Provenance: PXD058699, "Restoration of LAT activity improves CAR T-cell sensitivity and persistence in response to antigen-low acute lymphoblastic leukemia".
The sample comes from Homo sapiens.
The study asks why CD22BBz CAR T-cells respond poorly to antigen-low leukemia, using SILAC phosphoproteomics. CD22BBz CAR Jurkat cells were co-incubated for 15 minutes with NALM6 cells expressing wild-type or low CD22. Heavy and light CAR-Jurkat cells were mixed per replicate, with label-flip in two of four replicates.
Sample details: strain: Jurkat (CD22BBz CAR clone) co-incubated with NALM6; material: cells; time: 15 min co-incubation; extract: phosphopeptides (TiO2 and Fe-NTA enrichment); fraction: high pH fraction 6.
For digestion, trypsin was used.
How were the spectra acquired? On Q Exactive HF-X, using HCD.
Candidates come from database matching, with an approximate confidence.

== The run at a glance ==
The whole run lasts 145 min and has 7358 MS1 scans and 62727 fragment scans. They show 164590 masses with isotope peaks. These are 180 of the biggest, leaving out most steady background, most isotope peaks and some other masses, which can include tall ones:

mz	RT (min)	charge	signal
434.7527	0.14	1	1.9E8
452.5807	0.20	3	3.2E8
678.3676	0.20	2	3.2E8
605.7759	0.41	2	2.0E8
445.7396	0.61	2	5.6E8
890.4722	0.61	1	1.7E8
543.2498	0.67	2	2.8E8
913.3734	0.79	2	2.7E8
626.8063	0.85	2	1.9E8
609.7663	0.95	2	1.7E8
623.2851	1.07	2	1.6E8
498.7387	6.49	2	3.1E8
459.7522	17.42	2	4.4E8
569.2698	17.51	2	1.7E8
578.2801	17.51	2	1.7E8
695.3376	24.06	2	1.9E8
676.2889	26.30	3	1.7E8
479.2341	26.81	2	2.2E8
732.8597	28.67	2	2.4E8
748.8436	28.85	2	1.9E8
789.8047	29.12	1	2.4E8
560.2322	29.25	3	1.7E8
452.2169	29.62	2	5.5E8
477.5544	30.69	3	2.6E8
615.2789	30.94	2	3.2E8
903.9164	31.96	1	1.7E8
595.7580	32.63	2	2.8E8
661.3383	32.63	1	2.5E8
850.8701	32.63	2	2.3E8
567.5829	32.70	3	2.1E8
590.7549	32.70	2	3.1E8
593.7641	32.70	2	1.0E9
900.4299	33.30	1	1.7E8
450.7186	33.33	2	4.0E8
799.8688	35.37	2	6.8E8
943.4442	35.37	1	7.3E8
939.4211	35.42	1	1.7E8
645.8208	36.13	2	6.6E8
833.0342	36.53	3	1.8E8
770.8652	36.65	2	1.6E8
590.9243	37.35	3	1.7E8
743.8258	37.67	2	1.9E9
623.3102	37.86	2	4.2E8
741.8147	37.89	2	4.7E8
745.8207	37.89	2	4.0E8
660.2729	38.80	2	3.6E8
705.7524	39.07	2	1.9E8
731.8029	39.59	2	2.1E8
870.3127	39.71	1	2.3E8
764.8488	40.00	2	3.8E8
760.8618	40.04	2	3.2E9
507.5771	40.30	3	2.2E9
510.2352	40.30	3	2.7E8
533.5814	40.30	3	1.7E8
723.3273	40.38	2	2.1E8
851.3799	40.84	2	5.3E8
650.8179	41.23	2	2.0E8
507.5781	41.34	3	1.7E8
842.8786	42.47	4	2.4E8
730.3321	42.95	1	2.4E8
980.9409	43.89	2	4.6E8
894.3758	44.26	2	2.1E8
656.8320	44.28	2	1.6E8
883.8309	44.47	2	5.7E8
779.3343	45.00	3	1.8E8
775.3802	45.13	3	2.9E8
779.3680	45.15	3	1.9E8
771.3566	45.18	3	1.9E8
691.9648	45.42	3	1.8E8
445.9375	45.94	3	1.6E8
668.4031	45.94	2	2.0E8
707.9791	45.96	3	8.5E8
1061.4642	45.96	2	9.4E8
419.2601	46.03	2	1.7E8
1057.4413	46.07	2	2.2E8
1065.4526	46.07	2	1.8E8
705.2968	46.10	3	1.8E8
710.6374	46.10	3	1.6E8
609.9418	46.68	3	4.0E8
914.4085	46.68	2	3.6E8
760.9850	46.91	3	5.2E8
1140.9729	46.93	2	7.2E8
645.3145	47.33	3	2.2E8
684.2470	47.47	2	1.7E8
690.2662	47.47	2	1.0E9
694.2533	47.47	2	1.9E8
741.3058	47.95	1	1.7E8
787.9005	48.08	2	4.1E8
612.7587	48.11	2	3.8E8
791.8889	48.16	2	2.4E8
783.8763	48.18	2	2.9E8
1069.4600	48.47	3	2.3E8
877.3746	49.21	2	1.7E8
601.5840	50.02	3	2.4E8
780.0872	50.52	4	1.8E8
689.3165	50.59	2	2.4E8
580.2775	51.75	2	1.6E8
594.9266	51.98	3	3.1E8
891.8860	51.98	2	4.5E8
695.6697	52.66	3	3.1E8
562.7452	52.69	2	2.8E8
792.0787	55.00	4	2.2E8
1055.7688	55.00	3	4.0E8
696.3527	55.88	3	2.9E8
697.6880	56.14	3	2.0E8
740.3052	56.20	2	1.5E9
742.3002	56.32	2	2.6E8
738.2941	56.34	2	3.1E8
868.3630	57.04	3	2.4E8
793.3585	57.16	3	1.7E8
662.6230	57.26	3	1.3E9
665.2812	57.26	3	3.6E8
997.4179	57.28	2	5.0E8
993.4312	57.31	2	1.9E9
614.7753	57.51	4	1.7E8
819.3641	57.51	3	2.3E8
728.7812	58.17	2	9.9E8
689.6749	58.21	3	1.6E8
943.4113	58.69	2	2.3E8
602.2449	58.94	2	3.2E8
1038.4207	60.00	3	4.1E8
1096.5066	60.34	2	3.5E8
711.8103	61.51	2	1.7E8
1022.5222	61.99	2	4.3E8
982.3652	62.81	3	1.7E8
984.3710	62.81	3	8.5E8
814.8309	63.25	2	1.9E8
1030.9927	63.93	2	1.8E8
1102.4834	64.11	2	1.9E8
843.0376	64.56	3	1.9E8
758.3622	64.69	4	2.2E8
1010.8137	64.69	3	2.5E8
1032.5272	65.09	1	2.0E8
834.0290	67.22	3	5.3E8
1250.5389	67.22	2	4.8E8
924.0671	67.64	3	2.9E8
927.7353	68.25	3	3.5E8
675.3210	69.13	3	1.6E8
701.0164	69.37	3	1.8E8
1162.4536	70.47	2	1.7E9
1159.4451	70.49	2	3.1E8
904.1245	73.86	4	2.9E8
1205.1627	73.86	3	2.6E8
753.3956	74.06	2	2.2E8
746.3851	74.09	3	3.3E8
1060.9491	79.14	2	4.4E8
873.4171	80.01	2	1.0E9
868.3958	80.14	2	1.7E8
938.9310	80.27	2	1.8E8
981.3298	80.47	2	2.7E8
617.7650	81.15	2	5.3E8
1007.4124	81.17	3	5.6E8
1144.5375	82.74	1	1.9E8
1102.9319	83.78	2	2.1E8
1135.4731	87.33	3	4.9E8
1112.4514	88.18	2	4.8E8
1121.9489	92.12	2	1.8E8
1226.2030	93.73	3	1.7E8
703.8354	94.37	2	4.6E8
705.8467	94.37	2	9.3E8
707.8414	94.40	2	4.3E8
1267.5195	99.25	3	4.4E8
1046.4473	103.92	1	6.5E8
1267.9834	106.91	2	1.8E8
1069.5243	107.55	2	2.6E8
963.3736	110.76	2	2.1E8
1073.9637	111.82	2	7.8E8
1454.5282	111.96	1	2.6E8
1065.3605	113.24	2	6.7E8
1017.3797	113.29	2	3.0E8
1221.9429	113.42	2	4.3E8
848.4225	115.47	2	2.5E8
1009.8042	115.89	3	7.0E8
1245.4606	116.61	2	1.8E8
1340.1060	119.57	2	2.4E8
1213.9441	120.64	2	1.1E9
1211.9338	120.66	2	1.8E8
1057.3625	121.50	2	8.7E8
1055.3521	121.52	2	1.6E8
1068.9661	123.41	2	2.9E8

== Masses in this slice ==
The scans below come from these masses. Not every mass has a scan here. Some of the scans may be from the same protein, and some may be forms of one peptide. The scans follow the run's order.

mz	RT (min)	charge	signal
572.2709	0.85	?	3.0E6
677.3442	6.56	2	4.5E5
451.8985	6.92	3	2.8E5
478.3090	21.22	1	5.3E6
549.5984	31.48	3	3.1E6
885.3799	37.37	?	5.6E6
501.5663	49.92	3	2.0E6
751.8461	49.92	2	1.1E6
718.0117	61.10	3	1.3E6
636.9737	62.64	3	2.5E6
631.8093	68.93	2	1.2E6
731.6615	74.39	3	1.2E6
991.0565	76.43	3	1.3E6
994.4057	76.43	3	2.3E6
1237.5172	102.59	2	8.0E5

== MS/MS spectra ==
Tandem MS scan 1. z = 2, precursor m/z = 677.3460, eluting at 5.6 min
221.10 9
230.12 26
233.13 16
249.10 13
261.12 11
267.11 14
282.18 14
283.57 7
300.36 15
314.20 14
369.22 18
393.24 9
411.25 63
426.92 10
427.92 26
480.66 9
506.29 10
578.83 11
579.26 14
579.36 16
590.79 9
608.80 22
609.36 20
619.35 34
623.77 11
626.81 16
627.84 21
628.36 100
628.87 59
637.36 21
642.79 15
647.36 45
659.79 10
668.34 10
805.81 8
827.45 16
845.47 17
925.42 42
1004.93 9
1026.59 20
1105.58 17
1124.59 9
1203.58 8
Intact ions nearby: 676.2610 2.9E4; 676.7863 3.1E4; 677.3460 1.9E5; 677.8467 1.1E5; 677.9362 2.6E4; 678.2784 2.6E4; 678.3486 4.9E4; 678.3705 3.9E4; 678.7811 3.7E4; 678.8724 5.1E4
Fragment ions: 314.20 y(2) +YK(+4), 411.25 y(3) +P, 609.36 y(5) +PT, 1124.59 y(9), 230.12 b(2) +TQ, 393.24 y(3)-H2O, 1026.59 y(9)-H3PO4, 647.36 b(6)-H3PO4, 845.47 b(8)-H3PO4, 925.42 b(8)-H2O, 1105.58 b(10)-H3PO4, 628.36 p-H3PO4^2, 668.34 p-H2O^2, 233.13 internal PY-CO, 261.12 internal PY
Match: TQSVR(+6)S(ph)PTPYK(+4)
Confidence: fairly high, 90%
Also possible: TQS(ph)VR(+6)SPTPYK(+4) - very low, 10%
The site of the modification is ambiguous.
Source protein: 1-phosphatidylinositol 3-phosphate 5-kinase (PIKFYVE, Q9Y2I7)

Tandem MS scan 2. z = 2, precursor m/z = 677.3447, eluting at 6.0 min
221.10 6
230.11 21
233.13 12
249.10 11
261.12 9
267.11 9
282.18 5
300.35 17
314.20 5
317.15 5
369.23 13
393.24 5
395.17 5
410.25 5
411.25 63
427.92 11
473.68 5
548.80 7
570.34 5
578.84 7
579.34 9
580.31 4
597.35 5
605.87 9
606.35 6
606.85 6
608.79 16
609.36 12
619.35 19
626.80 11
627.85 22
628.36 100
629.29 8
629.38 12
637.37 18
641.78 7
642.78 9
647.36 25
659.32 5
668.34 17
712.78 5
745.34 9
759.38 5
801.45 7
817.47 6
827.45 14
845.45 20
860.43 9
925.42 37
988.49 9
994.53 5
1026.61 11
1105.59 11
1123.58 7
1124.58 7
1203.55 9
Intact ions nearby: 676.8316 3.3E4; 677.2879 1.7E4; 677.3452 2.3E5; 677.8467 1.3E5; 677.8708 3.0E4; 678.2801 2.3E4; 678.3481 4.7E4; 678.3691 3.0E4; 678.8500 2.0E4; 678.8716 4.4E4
Same precursor as scan 1 and at about the same time. Shared peaks include scan 1's b(2), y(2), y(3), y(5) and y(9).
Fragment ions: 314.20 y(2) +YK(+4), 411.25 y(3) +P, 609.36 y(5) +PT, 1124.58 y(9), 230.11 b(2) +TQ, 317.15 b(3) +S, 745.34 b(6) +VR(+6)S(ph), 1203.55 b(10), 393.24 y(3)-H2O, 1026.61 y(9)-H3PO4, 647.36 b(6)-H3PO4, 845.45 b(8)-H3PO4, 925.42 b(8)-H2O, 1105.59 b(10)-H3PO4, 628.36 p-H3PO4^2, 668.34 p-H2O^2, 233.13 internal PY-CO, 261.12 internal PY
Match: TQSVR(+6)S(ph)PTPYK(+4)
Confidence: fairly high, 90%
Also possible: TQS(ph)VR(+6)SPTPYK(+4) - very low, 5%
The site of the modification is ambiguous.
Source protein: 1-phosphatidylinositol 3-phosphate 5-kinase (PIKFYVE, Q9Y2I7)

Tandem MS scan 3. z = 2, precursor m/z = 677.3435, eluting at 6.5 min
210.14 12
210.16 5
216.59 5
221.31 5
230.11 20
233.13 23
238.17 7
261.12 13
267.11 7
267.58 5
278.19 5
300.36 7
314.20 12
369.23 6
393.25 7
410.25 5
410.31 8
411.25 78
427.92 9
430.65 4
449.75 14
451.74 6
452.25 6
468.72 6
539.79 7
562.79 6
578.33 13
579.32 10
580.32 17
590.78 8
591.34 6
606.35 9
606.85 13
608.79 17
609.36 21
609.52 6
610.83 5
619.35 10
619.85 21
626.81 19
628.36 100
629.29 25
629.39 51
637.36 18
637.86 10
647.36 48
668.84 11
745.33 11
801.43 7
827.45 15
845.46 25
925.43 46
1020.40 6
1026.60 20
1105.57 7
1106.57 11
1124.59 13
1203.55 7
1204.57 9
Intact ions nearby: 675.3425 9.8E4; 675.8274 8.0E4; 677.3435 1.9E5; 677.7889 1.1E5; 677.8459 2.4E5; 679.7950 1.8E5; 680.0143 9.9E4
Same precursor as scan 2 and at about the same time. Shared peaks include scan 2's b(2), b(6), b(10), y(2), y(3) and y(5).
Fragment ions: 314.20 y(2) +YK(+4), 411.25 y(3) +P, 609.36 y(5) +PT, 562.79 y(9)^2, 230.11 b(2) +TQ, 578.33 b(5) +SVR(+6), 745.33 b(6) +S(ph), 1203.55 b(10), 393.25 y(3)-H2O, 591.34 y(5)-H2O, 1026.60 y(9)-H3PO4, 1106.57 y(9)-H2O, 647.36 b(6)-H3PO4, 845.46 b(8)-H3PO4, 925.43 b(8)-H2O, 1105.57 b(10)-H3PO4, 628.36 p-H3PO4^2, 233.13 internal PY-CO, 261.12 internal PY
Match: TQSVR(+6)S(ph)PTPYK(+4)
Confidence: high, 99%
Source protein: 1-phosphatidylinositol 3-phosphate 5-kinase (PIKFYVE, Q9Y2I7)

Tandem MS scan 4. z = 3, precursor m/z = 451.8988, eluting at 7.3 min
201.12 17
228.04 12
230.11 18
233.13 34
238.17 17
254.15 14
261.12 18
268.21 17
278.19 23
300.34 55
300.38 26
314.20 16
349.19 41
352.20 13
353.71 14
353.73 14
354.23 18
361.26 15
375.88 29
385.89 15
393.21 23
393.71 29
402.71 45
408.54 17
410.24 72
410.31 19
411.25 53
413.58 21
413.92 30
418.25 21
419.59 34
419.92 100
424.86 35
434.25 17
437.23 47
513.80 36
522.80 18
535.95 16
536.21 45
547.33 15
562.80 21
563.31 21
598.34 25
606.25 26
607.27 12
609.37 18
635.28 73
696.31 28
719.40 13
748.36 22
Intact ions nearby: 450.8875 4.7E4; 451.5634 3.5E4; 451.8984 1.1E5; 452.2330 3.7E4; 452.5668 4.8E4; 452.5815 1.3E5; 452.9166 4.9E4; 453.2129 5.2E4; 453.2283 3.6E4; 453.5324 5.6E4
Fragment ions: 314.20 y(2) +YK(+4), 411.25 y(3) +P, 609.37 y(5) +PT, 562.80 y(9)^2, 230.11 b(2) +TQ, 513.80 y(9)-H3PO4^2
Match: TQSVR(+6)S(ph)PTPYK(+4)
Confidence: very low, 25%
Also possible: TQS(ph)VR(+6)SPTPYK(+4) - very low, 5%
The site of the modification is ambiguous.
Source protein: 1-phosphatidylinositol 3-phosphate 5-kinase (PIKFYVE, Q9Y2I7), if the peptide is right

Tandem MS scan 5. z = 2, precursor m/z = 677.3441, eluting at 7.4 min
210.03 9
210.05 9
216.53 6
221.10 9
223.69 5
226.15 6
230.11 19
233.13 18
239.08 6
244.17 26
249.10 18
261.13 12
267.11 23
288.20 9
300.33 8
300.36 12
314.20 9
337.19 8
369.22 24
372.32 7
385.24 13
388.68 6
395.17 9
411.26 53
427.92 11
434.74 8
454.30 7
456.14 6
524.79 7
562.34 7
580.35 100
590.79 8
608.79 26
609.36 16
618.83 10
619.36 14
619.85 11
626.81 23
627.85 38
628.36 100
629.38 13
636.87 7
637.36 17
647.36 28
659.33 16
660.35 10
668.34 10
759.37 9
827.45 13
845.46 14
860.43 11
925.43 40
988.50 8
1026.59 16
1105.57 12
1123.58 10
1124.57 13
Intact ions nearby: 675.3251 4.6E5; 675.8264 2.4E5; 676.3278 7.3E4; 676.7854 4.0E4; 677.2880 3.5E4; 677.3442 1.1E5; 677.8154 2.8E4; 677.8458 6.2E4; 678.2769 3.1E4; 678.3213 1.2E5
The same precursor as scan 2. The peaks in common include scan 2's b(2), y(2), y(3), y(5) and y(9).
Fragment ions: 314.20 y(2) +YK(+4), 411.26 y(3) +P, 609.36 y(5) +PT, 388.68 y(6)^2 +S(ph), 1124.57 y(9) +SVR(+6), 626.81 y(10)^2 +Q, 230.11 b(2) +TQ, 1026.59 y(9)-H3PO4, 647.36 b(6)-H3PO4, 845.46 b(8)-H3PO4, 925.43 b(8)-H2O, 1105.57 b(10)-H3PO4, 628.36 p-H3PO4^2, 668.34 p-H2O^2
Match: TQSVR(+6)S(ph)PTPYK(+4)
Confidence: fairly high, 85%
Also possible: TQS(ph)VR(+6)SPTPYK(+4) - very low, 10%
The site of the modification is ambiguous.
Source protein: 1-phosphatidylinositol 3-phosphate 5-kinase (PIKFYVE, Q9Y2I7)

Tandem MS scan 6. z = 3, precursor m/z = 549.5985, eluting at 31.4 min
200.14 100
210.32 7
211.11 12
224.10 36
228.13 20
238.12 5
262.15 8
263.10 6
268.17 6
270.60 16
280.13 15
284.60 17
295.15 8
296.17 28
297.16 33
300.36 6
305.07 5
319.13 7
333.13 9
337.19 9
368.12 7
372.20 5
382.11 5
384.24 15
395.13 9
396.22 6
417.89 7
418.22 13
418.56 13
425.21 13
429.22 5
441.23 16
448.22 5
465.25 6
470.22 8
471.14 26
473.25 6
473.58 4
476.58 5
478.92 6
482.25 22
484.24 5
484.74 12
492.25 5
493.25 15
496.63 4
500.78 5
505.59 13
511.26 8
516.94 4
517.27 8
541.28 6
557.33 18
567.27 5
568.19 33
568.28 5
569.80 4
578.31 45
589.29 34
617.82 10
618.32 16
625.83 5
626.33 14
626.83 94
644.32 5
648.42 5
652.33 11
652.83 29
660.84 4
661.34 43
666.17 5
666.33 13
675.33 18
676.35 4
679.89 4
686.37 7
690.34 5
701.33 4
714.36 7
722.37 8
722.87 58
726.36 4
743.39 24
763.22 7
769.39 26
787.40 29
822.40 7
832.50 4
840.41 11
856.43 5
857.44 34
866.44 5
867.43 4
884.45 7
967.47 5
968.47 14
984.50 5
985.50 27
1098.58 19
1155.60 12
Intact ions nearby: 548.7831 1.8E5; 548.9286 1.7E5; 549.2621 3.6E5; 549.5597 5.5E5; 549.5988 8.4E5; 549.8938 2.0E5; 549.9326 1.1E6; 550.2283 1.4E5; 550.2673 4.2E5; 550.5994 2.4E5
Fragment ions: 296.17 y(2) +DR(+6), 425.21 y(3) +E, 557.33 y(4) +K(+4), 686.37 y(5) +E, 743.39 y(6) +G, 372.20 y(6)^2, 857.44 y(7) +N, 429.22 y(7)^2, 985.50 y(8) +Q, 493.25 y(8)^2, 1098.58 y(9) +L, 1155.60 y(10) +G, 578.31 y(10)^2, 626.83 y(11)^2 +P, 418.22 y(11)^3, 228.13 b(2) +NI, 395.13 b(3) +S(ph), 726.36 y(6)-NH3, 840.41 y(7)-NH3, 968.47 y(8)-NH3, 484.74 y(8)-NH3^2, 541.28 y(9)-NH3^2, 569.80 y(10)-NH3^2, 617.82 y(11)-H2O^2, 618.32 y(11)-NH3^2, 661.34 y(12)-H3PO4^2, 701.33 y(12)-H2O^2, 211.11 b(2)-NH3, 297.16 b(3)-H3PO4, 200.14 a(2), 516.94 p-H3PO4^3, 268.17 internal PGL, 396.22 internal PGLQ, 418.56 y(11)^3+i
Match: NIS(ph)PGLQNGEK(+4)EDR(+6)
Confidence: high, 99%
Source protein: 1-phosphatidylinositol 3-phosphate 5-kinase (PIKFYVE, Q9Y2I7)

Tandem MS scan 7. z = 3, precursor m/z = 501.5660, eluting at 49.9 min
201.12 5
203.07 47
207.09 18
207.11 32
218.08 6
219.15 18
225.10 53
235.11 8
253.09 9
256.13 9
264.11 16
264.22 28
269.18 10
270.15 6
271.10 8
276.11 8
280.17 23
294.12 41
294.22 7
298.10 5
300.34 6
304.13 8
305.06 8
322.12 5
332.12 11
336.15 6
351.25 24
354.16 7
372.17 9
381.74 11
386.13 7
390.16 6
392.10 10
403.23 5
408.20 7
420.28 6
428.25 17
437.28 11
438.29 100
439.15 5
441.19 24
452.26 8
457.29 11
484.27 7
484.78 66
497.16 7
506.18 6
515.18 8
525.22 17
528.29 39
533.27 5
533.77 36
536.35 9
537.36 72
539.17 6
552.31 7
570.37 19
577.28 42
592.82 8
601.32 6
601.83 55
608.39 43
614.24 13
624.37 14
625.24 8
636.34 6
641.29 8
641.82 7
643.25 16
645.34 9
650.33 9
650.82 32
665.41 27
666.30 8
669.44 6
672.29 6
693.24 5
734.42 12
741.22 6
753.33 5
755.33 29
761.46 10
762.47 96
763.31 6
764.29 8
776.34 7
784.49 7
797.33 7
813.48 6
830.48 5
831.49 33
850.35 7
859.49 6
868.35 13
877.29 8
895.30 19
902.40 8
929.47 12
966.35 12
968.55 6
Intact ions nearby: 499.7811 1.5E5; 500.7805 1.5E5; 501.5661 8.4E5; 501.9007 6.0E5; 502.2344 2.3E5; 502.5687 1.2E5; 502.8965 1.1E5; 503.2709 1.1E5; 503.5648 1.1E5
Fragment ions: 264.22 y(2) +LK(+4), 351.25 y(3) +S, 438.29 y(4) +S, 537.36 y(5) +V, 269.18 y(5)^2, 608.39 y(6) +A, 665.41 y(7) +G, 762.47 y(8) +P, 381.74 y(8)^2, 929.47 y(9) +S(ph), 533.77 y(10)^2 +H, 577.28 y(11)^2 +S, 650.82 y(12)^2 +F, 203.07 b(2) +DS, 741.22 b(6), 895.30 b(8) +PG, 966.35 b(9) +A, 420.28 y(4)-H2O, 831.49 y(9)-H3PO4, 968.55 y(10)-H3PO4, 484.78 y(10)-H3PO4^2, 528.29 y(11)-H3PO4^2, 601.83 y(12)-H3PO4^2, 641.82 y(12)-H2O^2, 645.34 y(13)-H3PO4^2, 332.12 b(3)-H2O, 643.25 b(6)-H3PO4, 797.33 b(8)-H3PO4, 877.29 b(8)-H2O, 439.15 b(8)-H2O^2, 868.35 b(9)-H3PO4, 201.12 internal SL, 207.09 internal SH-H2O, 207.11 internal SF-CO, 225.10 internal SH, 235.11 internal SF, 305.06 internal HS(ph), 354.16 internal FSH-H2O, 372.17 internal FSH, 392.10 internal SHS(ph), 539.17 internal FSHS(ph)
Match: DSFSHS(ph)PGAVSSLK(+4)
Confidence: high, 99%
Source protein: WD repeat and coiled-coil-containing protein (WDCP, Q9H6R7)

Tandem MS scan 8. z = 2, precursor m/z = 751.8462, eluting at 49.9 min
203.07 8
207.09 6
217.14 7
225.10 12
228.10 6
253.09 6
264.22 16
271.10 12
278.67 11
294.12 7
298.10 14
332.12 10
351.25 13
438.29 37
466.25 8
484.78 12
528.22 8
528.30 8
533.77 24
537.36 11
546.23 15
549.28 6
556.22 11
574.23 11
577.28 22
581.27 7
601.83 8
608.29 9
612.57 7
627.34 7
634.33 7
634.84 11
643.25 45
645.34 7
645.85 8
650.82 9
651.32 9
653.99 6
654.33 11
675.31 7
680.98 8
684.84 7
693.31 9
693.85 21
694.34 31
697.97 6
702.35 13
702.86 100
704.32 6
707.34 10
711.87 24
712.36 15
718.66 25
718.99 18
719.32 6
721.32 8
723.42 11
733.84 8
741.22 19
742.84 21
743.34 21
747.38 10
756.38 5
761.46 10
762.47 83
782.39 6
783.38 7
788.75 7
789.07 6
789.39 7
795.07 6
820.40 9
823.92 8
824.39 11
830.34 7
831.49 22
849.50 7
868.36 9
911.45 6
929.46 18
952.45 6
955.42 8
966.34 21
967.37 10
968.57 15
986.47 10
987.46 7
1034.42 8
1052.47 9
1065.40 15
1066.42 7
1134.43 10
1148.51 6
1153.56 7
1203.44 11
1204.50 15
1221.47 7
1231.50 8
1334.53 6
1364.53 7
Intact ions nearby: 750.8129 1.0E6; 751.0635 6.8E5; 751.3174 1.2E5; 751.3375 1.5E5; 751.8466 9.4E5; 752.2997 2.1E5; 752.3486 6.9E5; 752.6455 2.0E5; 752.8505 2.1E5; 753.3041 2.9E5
Same neutral mass as scan 7, at another charge and at about the same time. Recurring here: that scan's y(3), y(4), y(5), y(8), y(9), y(10)^2, y(11)^2 and y(12)^2.
Fragment ions: 264.22 y(2) +LK(+4), 351.25 y(3) +S, 438.29 y(4) +S, 537.36 y(5) +V, 762.47 y(8) +PGA, 929.46 y(9) +S(ph), 533.77 y(10)^2 +H, 1153.56 y(11) +S, 577.28 y(11)^2, 650.82 y(12)^2 +F, 694.34 y(13)^2 +S, 203.07 b(2) +DS, 574.23 b(5) +FSH, 741.22 b(6) +S(ph), 966.34 b(9) +PGA, 1065.40 b(10) +V, 831.49 y(9)-H3PO4, 911.45 y(9)-H2O, 484.78 y(10)-H3PO4^2, 528.30 y(11)-H3PO4^2, 601.83 y(12)-H3PO4^2, 645.34 y(13)-H3PO4^2, 332.12 b(3)-H2O, 556.22 b(5)-H2O, 643.25 b(6)-H3PO4, 868.36 b(9)-H3PO4, 1134.43 b(11)-H2O, 1221.47 b(12)-H2O, 1334.53 b(13)-H2O, 546.23 a(5), 702.86 p-H3PO4^2, 742.84 p-H2O^2, 743.34 p-NH3^2, 207.09 internal SH-H2O, 225.10 internal SH, 645.85 y(13)-H3PO4^2+i, 651.32 y(12)^2+i
Match: DSFSHS(ph)PGAVSSLK(+4)
Confidence: high, 99%
Source protein: WD repeat and coiled-coil-containing protein (WDCP, Q9H6R7)

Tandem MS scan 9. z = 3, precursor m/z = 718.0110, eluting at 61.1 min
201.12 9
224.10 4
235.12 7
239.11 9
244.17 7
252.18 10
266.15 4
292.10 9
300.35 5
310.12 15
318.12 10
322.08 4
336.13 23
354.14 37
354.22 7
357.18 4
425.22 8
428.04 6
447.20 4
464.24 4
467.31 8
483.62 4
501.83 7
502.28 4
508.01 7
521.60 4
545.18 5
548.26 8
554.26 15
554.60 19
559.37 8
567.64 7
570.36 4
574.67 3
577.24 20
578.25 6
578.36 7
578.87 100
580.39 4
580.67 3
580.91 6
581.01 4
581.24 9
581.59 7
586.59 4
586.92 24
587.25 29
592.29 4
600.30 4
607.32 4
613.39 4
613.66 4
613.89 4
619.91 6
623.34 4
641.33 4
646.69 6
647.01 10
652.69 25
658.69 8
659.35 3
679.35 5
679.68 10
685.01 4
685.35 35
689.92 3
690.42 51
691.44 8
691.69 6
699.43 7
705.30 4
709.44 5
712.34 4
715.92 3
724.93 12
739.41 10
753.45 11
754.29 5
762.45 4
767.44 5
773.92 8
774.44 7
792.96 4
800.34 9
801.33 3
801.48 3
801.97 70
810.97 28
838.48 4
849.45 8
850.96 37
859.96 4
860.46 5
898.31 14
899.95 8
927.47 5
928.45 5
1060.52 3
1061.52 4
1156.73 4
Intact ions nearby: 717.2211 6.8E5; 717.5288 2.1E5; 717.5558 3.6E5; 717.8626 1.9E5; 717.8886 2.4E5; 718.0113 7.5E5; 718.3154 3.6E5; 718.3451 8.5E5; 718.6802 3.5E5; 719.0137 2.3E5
Fragment ions: 252.18 y(2) +AR(+6), 559.37 y(5) +PLP, 501.83 y(9)^2, 1156.73 y(11) +PG, 578.87 y(11)^2, 739.41 y(14)^2 +PGS(ph), 899.95 y(17)^2 +PGS(ph), 600.30 y(17)^3, 354.14 b(3) +DTH, 570.36 y(11)-NH3^2, 613.39 y(12)-H3PO4^2, 690.42 y(14)-H3PO4^2, 773.92 y(15)-H3PO4^2, 850.96 y(17)-H3PO4^2, 336.13 b(3)-H2O, 577.24 b(6)-H3PO4, 898.31 b(9)-H3PO4, 685.35 p-H3PO4^3, 712.34 p-NH3^3, 322.08 internal PGS(ph)
Match: DTHPGS(ph)PGS(ph)PGPALR(+6)PLPAR(+6)
Confidence: fairly high, 90%
Source protein: Zinc finger protein 444 (ZNF444, Q8N0Y2)

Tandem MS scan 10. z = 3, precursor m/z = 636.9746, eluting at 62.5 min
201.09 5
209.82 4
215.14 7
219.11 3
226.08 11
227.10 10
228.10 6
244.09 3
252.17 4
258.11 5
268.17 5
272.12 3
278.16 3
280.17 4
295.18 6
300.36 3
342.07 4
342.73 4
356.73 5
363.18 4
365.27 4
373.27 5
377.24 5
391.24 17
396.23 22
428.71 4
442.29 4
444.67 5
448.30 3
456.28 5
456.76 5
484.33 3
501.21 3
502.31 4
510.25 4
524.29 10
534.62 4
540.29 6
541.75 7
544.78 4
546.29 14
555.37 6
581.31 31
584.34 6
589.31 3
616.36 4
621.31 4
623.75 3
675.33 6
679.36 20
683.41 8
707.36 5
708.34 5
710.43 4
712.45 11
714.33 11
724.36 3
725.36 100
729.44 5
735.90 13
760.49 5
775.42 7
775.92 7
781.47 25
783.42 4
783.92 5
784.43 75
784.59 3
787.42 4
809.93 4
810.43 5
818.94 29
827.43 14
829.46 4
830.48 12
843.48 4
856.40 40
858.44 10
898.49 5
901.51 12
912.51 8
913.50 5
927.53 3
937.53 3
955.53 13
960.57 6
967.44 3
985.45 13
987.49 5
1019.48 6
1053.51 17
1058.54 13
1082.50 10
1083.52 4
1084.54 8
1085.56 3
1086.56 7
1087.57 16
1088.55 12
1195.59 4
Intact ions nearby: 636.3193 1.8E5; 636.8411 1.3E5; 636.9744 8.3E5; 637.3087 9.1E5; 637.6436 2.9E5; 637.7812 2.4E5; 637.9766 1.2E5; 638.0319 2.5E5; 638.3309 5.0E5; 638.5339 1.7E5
Fragment ions: 295.18 y(2) +NR(+6), 396.23 y(3) +T, 524.29 y(4) +Q, 581.31 y(5) +G, 725.36 y(7) +SG, 363.18 y(7)^2, 856.40 y(8) +M, 428.71 y(8)^2, 985.45 y(9) +E, 1082.50 y(10) +P, 541.75 y(10)^2, 1195.59 y(11) +L, 679.36 y(12)^2 +R(+6), 735.90 y(13)^2 +I, 784.43 y(14)^2 +P, 342.07 b(3) +SSS(ph), 714.33 b(6) +PIR(+6), 1053.51 b(9) +LPE, 278.16 y(2)-NH3, 621.31 y(6)-NH3, 707.36 y(7)-H2O, 708.34 y(7)-NH3, 967.44 y(9)-H2O, 775.42 y(14)-H2O^2, 775.92 y(14)-NH3^2, 818.94 y(15)-H3PO4^2, 244.09 b(3)-H3PO4, 616.36 b(6)-H3PO4, 729.44 b(7)-H3PO4, 955.53 b(9)-H3PO4, 1086.56 b(10)-H3PO4, 227.10 internal PE, 373.27 internal PIR(+6), 502.31 internal R(+6)LPE, 712.45 internal PIR(+6)LPE
Match: SSS(ph)PIR(+6)LPEMSGGQTNR(+6)
Confidence: fairly high, 95%
Source protein: 1-phosphatidylinositol 3-phosphate 5-kinase (PIKFYVE, Q9Y2I7)

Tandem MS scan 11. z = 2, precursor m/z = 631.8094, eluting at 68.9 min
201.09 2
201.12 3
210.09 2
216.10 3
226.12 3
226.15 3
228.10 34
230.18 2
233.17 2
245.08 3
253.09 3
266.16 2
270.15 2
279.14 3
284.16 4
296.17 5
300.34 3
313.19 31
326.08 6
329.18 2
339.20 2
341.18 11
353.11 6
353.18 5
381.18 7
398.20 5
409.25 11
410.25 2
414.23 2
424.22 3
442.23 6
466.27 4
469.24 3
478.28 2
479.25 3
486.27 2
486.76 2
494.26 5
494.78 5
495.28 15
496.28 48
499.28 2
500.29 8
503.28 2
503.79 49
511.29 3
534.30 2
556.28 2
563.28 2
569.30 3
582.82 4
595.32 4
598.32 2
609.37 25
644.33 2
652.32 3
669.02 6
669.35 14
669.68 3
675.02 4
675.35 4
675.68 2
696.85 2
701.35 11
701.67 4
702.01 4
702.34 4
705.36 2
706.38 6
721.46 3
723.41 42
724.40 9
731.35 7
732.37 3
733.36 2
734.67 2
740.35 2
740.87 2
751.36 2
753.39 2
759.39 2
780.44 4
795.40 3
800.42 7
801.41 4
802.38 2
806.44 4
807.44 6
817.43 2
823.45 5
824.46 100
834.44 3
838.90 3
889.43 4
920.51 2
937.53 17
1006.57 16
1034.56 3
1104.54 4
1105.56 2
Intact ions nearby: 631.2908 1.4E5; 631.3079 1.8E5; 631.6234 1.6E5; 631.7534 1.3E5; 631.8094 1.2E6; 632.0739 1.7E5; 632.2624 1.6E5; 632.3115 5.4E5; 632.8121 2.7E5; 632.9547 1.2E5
Fragment ions: 296.17 y(2) +DR(+6), 409.25 y(3) +L, 496.28 y(4) +S, 609.37 y(5) +L, 723.41 y(6) +N, 824.46 y(7) +T, 1104.54 y(9) +S(ph)I, 326.08 b(3) +SAS(ph), 279.14 y(2)-NH3, 478.28 y(4)-H2O, 479.25 y(4)-NH3, 706.38 y(6)-NH3, 806.44 y(7)-H2O, 920.51 y(8)-NH3, 1006.57 y(9)-H3PO4, 503.79 y(9)-H3PO4^2, 228.10 b(3)-H3PO4, 341.18 b(4)-H3PO4, 442.23 b(5)-H3PO4, 556.28 b(6)-H3PO4, 582.82 p-H3PO4^2, 201.12 internal LS, 216.10 internal TN, 329.18 internal ITN
Match: SAS(ph)ITNLSLDR(+6)
Confidence: high, 99%
Source protein: 1-phosphatidylinositol 3-phosphate 5-kinase (PIKFYVE, Q9Y2I7)

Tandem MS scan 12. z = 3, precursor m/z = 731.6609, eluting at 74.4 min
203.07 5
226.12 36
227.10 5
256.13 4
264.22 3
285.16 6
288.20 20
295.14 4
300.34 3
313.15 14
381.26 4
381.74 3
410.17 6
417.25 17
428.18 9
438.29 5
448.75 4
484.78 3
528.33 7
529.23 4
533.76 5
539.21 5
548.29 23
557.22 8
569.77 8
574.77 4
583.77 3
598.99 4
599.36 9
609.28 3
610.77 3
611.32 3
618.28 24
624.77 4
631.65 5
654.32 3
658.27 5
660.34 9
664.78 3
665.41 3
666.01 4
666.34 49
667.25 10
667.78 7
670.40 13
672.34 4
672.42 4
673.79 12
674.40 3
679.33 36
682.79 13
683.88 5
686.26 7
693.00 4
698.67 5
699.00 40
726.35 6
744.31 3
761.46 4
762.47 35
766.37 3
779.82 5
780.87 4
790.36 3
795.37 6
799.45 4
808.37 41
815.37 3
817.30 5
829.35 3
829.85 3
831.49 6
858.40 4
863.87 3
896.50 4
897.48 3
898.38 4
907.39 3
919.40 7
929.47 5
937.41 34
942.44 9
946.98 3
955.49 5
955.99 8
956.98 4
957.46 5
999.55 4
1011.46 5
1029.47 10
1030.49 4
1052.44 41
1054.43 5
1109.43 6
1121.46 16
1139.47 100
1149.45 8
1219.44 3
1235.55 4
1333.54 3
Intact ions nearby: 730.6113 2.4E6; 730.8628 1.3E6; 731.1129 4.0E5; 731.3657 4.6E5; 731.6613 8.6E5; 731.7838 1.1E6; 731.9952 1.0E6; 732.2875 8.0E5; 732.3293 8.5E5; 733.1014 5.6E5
Relative to scan 8, the neutral mass is about 690.28 Da heavier. The peaks in common include scan 8's y(2), y(4), y(8), y(9) and y(10)^2.
Fragment ions: 264.22 y(2) +LK(+4), 438.29 y(4) +SS, 665.41 y(7) +GAV, 762.47 y(8) +P, 381.74 y(8)^2, 929.47 y(9) +S(ph), 533.76 y(10)^2 +H, 203.07 b(2) +SD, 611.32 b(5) +VFR(+6), 726.35 b(6) +D, 831.49 y(9)-H3PO4, 484.78 y(10)-H3PO4^2, 863.87 y(15)-H2O^2, 937.41 y(16)-H2O^2, 946.98 y(17)-H3PO4^2, 795.37 b(7)-H3PO4, 942.44 b(8)-H3PO4, 1029.47 b(9)-H3PO4, 1109.43 b(9)-H2O, 583.77 b(10)-H3PO4^2, 1333.54 b(11)-H3PO4, 744.31 b(13)-H3PO4^2, 779.82 b(14)-H3PO4^2, 829.35 b(15)-H3PO4^2, 699.00 p-H3PO4^3, 226.12 internal PGA, 829.85 b(15)-H3PO4^2+i
Match: SDVFR(+6)DS(ph)FSHS(ph)PGAVSSLK(+4)
Confidence: fairly high, 90%
Also possible: SDVFR(+6)DSFS(ph)HS(ph)PGAVSSLK(+4) - very low, 10%
The site of the modification is ambiguous.
Source protein: WD repeat and coiled-coil-containing protein (WDCP, Q9H6R7)

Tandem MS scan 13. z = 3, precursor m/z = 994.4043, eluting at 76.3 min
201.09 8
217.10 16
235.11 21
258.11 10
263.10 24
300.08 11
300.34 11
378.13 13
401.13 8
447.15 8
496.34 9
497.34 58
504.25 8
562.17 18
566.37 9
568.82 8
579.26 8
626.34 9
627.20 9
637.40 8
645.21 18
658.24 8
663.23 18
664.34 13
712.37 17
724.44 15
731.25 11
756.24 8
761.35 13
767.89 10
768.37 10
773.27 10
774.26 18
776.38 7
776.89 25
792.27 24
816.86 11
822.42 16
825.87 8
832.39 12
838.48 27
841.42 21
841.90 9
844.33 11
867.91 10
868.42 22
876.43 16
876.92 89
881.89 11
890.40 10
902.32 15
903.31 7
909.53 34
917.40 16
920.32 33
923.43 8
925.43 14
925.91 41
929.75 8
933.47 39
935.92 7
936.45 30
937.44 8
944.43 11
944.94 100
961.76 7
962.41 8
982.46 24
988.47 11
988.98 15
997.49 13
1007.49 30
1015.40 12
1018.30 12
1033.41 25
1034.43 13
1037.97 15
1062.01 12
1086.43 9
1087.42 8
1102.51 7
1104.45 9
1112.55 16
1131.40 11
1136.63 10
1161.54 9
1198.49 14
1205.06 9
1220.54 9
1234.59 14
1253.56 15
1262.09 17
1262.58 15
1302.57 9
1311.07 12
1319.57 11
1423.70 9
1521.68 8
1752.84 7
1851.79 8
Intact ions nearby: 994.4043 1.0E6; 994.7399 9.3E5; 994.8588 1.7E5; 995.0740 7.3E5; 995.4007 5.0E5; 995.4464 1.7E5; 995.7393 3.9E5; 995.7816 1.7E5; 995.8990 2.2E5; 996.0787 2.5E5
Fragment ions: 497.34 y(4), 664.34 y(5) +S(ph), 822.42 y(7) +SA, 936.45 y(8) +N, 1007.49 y(9) +A, 504.25 y(9)^2, 1521.68 y(14), 761.35 y(14)^2, 825.87 y(15)^2 +E, 890.40 y(16)^2 +E, 925.91 y(17)^2 +A, 982.46 y(18)^2 +I, 1161.54 y(21)^2 +TEQ, 263.10 b(2) +FD, 378.13 b(3) +D, 1018.30 b(8), 1131.40 b(9) +I, 566.37 y(5)-H3PO4, 637.40 y(6)-H3PO4, 724.44 y(7)-H3PO4, 838.48 y(8)-H3PO4, 909.53 y(9)-H3PO4, 1136.63 y(11)-H3PO4, 568.82 y(11)-H3PO4^2, 626.34 y(12)-H3PO4^2, 712.37 y(14)-H3PO4^2, 776.89 y(15)-H3PO4^2, 816.86 y(15)-H2O^2, 841.42 y(16)-H3PO4^2, 881.89 y(16)-NH3^2, 1752.84 y(17)-H3PO4, 876.92 y(17)-H3PO4^2, 917.40 y(17)-NH3^2, 933.47 y(18)-H3PO4^2, 997.49 y(19)-H3PO4^2, 1037.97 y(19)-NH3^2, 1062.01 y(20)-H3PO4^2, 1112.55 y(21)-H3PO4^2, 1253.56 y(23)-H3PO4^2, 1311.07 y(24)-H3PO4^2, 447.15 b(4)-H3PO4, 562.17 b(5)-H3PO4, 663.23 b(6)-H3PO4, 792.27 b(7)-H3PO4, 920.32 b(8)-H3PO4, 1033.41 b(9)-H3PO4, 1104.45 b(10)-H3PO4, 235.11 a(2), 961.76 p-H3PO4^3, 201.09 internal AE, 258.11 internal EQ
Match: FDDS(ph)DTEQIAEEGDDNLANSAS(ph)PSK(+4)R(+6)
Confidence: fairly high, 95%
Source protein: 1-phosphatidylinositol 3-phosphate 5-kinase (PIKFYVE, Q9Y2I7)

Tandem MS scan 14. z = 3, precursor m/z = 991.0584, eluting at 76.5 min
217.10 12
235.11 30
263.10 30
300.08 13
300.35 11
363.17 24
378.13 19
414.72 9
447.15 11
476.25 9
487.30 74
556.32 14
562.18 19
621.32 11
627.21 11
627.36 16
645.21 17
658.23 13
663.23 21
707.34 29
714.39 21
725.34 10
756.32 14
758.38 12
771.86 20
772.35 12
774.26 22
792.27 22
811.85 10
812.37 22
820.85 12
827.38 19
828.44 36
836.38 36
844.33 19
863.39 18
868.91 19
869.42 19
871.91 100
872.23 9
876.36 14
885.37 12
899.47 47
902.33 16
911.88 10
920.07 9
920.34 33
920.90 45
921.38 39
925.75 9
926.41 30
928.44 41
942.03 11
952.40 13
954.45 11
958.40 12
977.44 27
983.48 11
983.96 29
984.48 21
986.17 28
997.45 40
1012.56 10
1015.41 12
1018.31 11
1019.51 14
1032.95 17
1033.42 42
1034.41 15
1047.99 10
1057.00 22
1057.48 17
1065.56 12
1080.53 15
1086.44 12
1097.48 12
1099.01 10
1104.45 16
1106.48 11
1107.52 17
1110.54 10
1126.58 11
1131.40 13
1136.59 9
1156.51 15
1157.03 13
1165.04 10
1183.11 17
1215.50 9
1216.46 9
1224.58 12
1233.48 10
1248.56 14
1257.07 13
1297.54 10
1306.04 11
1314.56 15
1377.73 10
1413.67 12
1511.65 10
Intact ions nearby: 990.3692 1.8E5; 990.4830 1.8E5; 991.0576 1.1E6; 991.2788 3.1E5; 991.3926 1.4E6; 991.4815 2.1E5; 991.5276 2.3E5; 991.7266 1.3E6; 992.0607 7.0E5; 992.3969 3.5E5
Against scan 13, the neutral mass is about 10.04 Da lighter. The peaks in common include that scan's b(2), b(3), b(8) and b(9). Shifted by that mass: that scan's y(4) to 487.30, y(7) to 812.37, y(8) to 926.41, y(9) to 997.45, y(14) to 1511.65.
Fragment ions: 487.30 y(4), 725.34 y(6) +AS(ph), 363.17 y(6)^2, 812.37 y(7) +S, 926.41 y(8) +N, 997.45 y(9) +A, 1110.54 y(10) +L, 1224.58 y(11) +N, 1511.65 y(14) +GDD, 756.32 y(14)^2, 820.85 y(15)^2 +E, 885.37 y(16)^2 +E, 920.90 y(17)^2 +A, 977.44 y(18)^2 +I, 1156.51 y(21)^2 +TEQ, 1297.54 y(23)^2 +S(ph)D, 942.03 y(25)^3 +DD, 263.10 b(2) +FD, 378.13 b(3) +D, 1018.31 b(8), 1131.40 b(9) +I, 556.32 y(5)-H3PO4, 627.36 y(6)-H3PO4, 714.39 y(7)-H3PO4, 828.44 y(8)-H3PO4, 414.72 y(8)-H3PO4^2, 899.47 y(9)-H3PO4, 1012.56 y(10)-H3PO4, 1126.58 y(11)-H3PO4, 621.32 y(12)-H3PO4^2, 1413.67 y(14)-H3PO4, 707.34 y(14)-H3PO4^2, 771.86 y(15)-H3PO4^2, 811.85 y(15)-H2O^2, 836.38 y(16)-H3PO4^2, 876.36 y(16)-H2O^2, 871.91 y(17)-H3PO4^2, 911.88 y(17)-H2O^2, 928.44 y(18)-H3PO4^2, 1032.95 y(19)-NH3^2, 1057.00 y(20)-H3PO4^2, 1097.48 y(20)-NH3^2, 1107.52 y(21)-H3PO4^2, 1165.04 y(22)-H3PO4^2, 1306.04 y(24)-H3PO4^2, 447.15 b(4)-H3PO4, 562.18 b(5)-H3PO4, 663.23 b(6)-H3PO4, 792.27 b(7)-H3PO4, 872.23 b(7)-H2O, 920.34 b(8)-H3PO4, 1033.42 b(9)-H3PO4, 1104.45 b(10)-H3PO4, 1233.48 b(11)-H3PO4, 235.11 a(2), 958.40 p-H3PO4^3
Match: FDDS(ph)DTEQIAEEGDDNLANSAS(ph)PSKR
Confidence: high, 98%
Source protein: 1-phosphatidylinositol 3-phosphate 5-kinase (PIKFYVE, Q9Y2I7)

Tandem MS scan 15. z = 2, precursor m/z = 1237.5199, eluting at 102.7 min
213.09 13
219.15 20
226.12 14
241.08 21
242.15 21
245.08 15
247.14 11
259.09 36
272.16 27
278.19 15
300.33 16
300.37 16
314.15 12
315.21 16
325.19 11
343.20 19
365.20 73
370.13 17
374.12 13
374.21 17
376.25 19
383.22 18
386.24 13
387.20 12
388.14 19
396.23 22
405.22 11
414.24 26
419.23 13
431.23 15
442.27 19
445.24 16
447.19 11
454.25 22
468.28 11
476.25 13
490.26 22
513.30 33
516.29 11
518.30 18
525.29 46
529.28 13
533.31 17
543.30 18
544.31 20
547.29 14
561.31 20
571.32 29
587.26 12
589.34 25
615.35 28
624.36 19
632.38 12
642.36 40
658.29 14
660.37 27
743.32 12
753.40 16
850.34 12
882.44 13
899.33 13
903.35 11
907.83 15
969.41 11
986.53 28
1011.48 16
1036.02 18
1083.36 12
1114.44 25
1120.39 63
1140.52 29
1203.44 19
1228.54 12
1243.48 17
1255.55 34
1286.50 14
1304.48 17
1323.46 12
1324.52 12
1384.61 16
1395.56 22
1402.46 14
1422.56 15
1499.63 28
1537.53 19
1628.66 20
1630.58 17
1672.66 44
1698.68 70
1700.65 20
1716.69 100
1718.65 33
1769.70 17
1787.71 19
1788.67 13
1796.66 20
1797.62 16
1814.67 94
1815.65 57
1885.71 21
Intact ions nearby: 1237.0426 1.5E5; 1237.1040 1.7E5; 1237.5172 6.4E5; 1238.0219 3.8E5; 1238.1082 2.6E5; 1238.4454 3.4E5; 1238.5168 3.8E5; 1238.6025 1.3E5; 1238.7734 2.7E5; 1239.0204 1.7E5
Fragment ions: 743.32 y(7), 903.35 y(8) +C(cam), 1120.39 y(10) +GC(cam), 1402.46 y(12) +TT(ph), 1630.58 y(14) +LD, 1814.67 y(16) +PS, 907.83 y(16)^2, 1885.71 y(17) +A, 1114.44 y(21)^2, 247.14 b(2) +VF, 405.22 b(4) +TG, 518.30 b(5) +L, 589.34 b(6) +A, 660.37 b(7) +A, 1203.44 y(11)-H3PO4, 1304.48 y(12)-H3PO4, 1716.69 y(16)-H3PO4, 1796.66 y(16)-H2O, 1797.62 y(16)-NH3, 899.33 y(16)-NH3^2, 1787.71 y(17)-H3PO4, 387.20 b(4)-H2O, 571.32 b(6)-H2O, 642.36 b(7)-H2O, 219.15 a(2), 632.38 a(7), 242.15 internal GLA, 272.16 internal TGL, 343.20 internal TGLA
Match: VFTGLAAPSLDTT(ph)GC(cam)C(cam)NHVDGMA
Confidence: medium, 75%
Also possible: VFTGLAAPSLDT(ph)TGC(cam)C(cam)NHVDGMA - very low, 20%
The site of the modification is ambiguous.
Source protein: WD repeat and coiled-coil-containing protein (WDCP, Q9H6R7)

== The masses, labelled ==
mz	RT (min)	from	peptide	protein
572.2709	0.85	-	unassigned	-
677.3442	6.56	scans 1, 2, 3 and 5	TQSVR(+6)S(ph)PTPYK(+4)	PIKFYVE
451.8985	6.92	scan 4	TQSVR(+6)S(ph)PTPYK(+4) (only a guess)	PIKFYVE, if the peptide is right
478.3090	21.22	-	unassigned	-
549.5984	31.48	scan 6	NIS(ph)PGLQNGEK(+4)EDR(+6)	PIKFYVE
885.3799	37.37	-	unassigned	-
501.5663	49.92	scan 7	DSFSHS(ph)PGAVSSLK(+4)	WDCP
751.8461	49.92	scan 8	DSFSHS(ph)PGAVSSLK(+4)	WDCP
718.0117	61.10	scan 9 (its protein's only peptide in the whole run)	DTHPGS(ph)PGS(ph)PGPALR(+6)PLPAR(+6)	ZNF444 (rests on one peptide)
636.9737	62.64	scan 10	SSS(ph)PIR(+6)LPEMSGGQTNR(+6)	PIKFYVE
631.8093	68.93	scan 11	SAS(ph)ITNLSLDR(+6)	PIKFYVE
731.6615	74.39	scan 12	SDVFR(+6)DS(ph)FSHS(ph)PGAVSSLK(+4) (site uncertain)	WDCP
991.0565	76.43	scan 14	FDDS(ph)DTEQIAEEGDDNLANSAS(ph)PSKR	PIKFYVE
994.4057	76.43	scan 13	FDDS(ph)DTEQIAEEGDDNLANSAS(ph)PSK(+4)R(+6)	PIKFYVE
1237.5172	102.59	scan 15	VFTGLAAPSLDTT(ph)GC(cam)C(cam)NHVDGMA (site uncertain)	WDCP

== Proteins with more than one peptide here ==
- Scans 1, 2, 3, 5, 6, 10, 11, 13 and 14: 5 peptides of 1-phosphatidylinositol 3-phosphate 5-kinase (PIKFYVE, Q9Y2I7). These scans cover residues 83-93, 305-315, 472-497, 1547-1560 and 1712-1728 of its 2098 residues. Scan 4 may belong here too.
- Scans 7, 8, 12 and 15: 3 peptides of WD repeat and coiled-coil-containing protein (WDCP, Q9H6R7). These scans cover residues 680-721 of its 721 residues.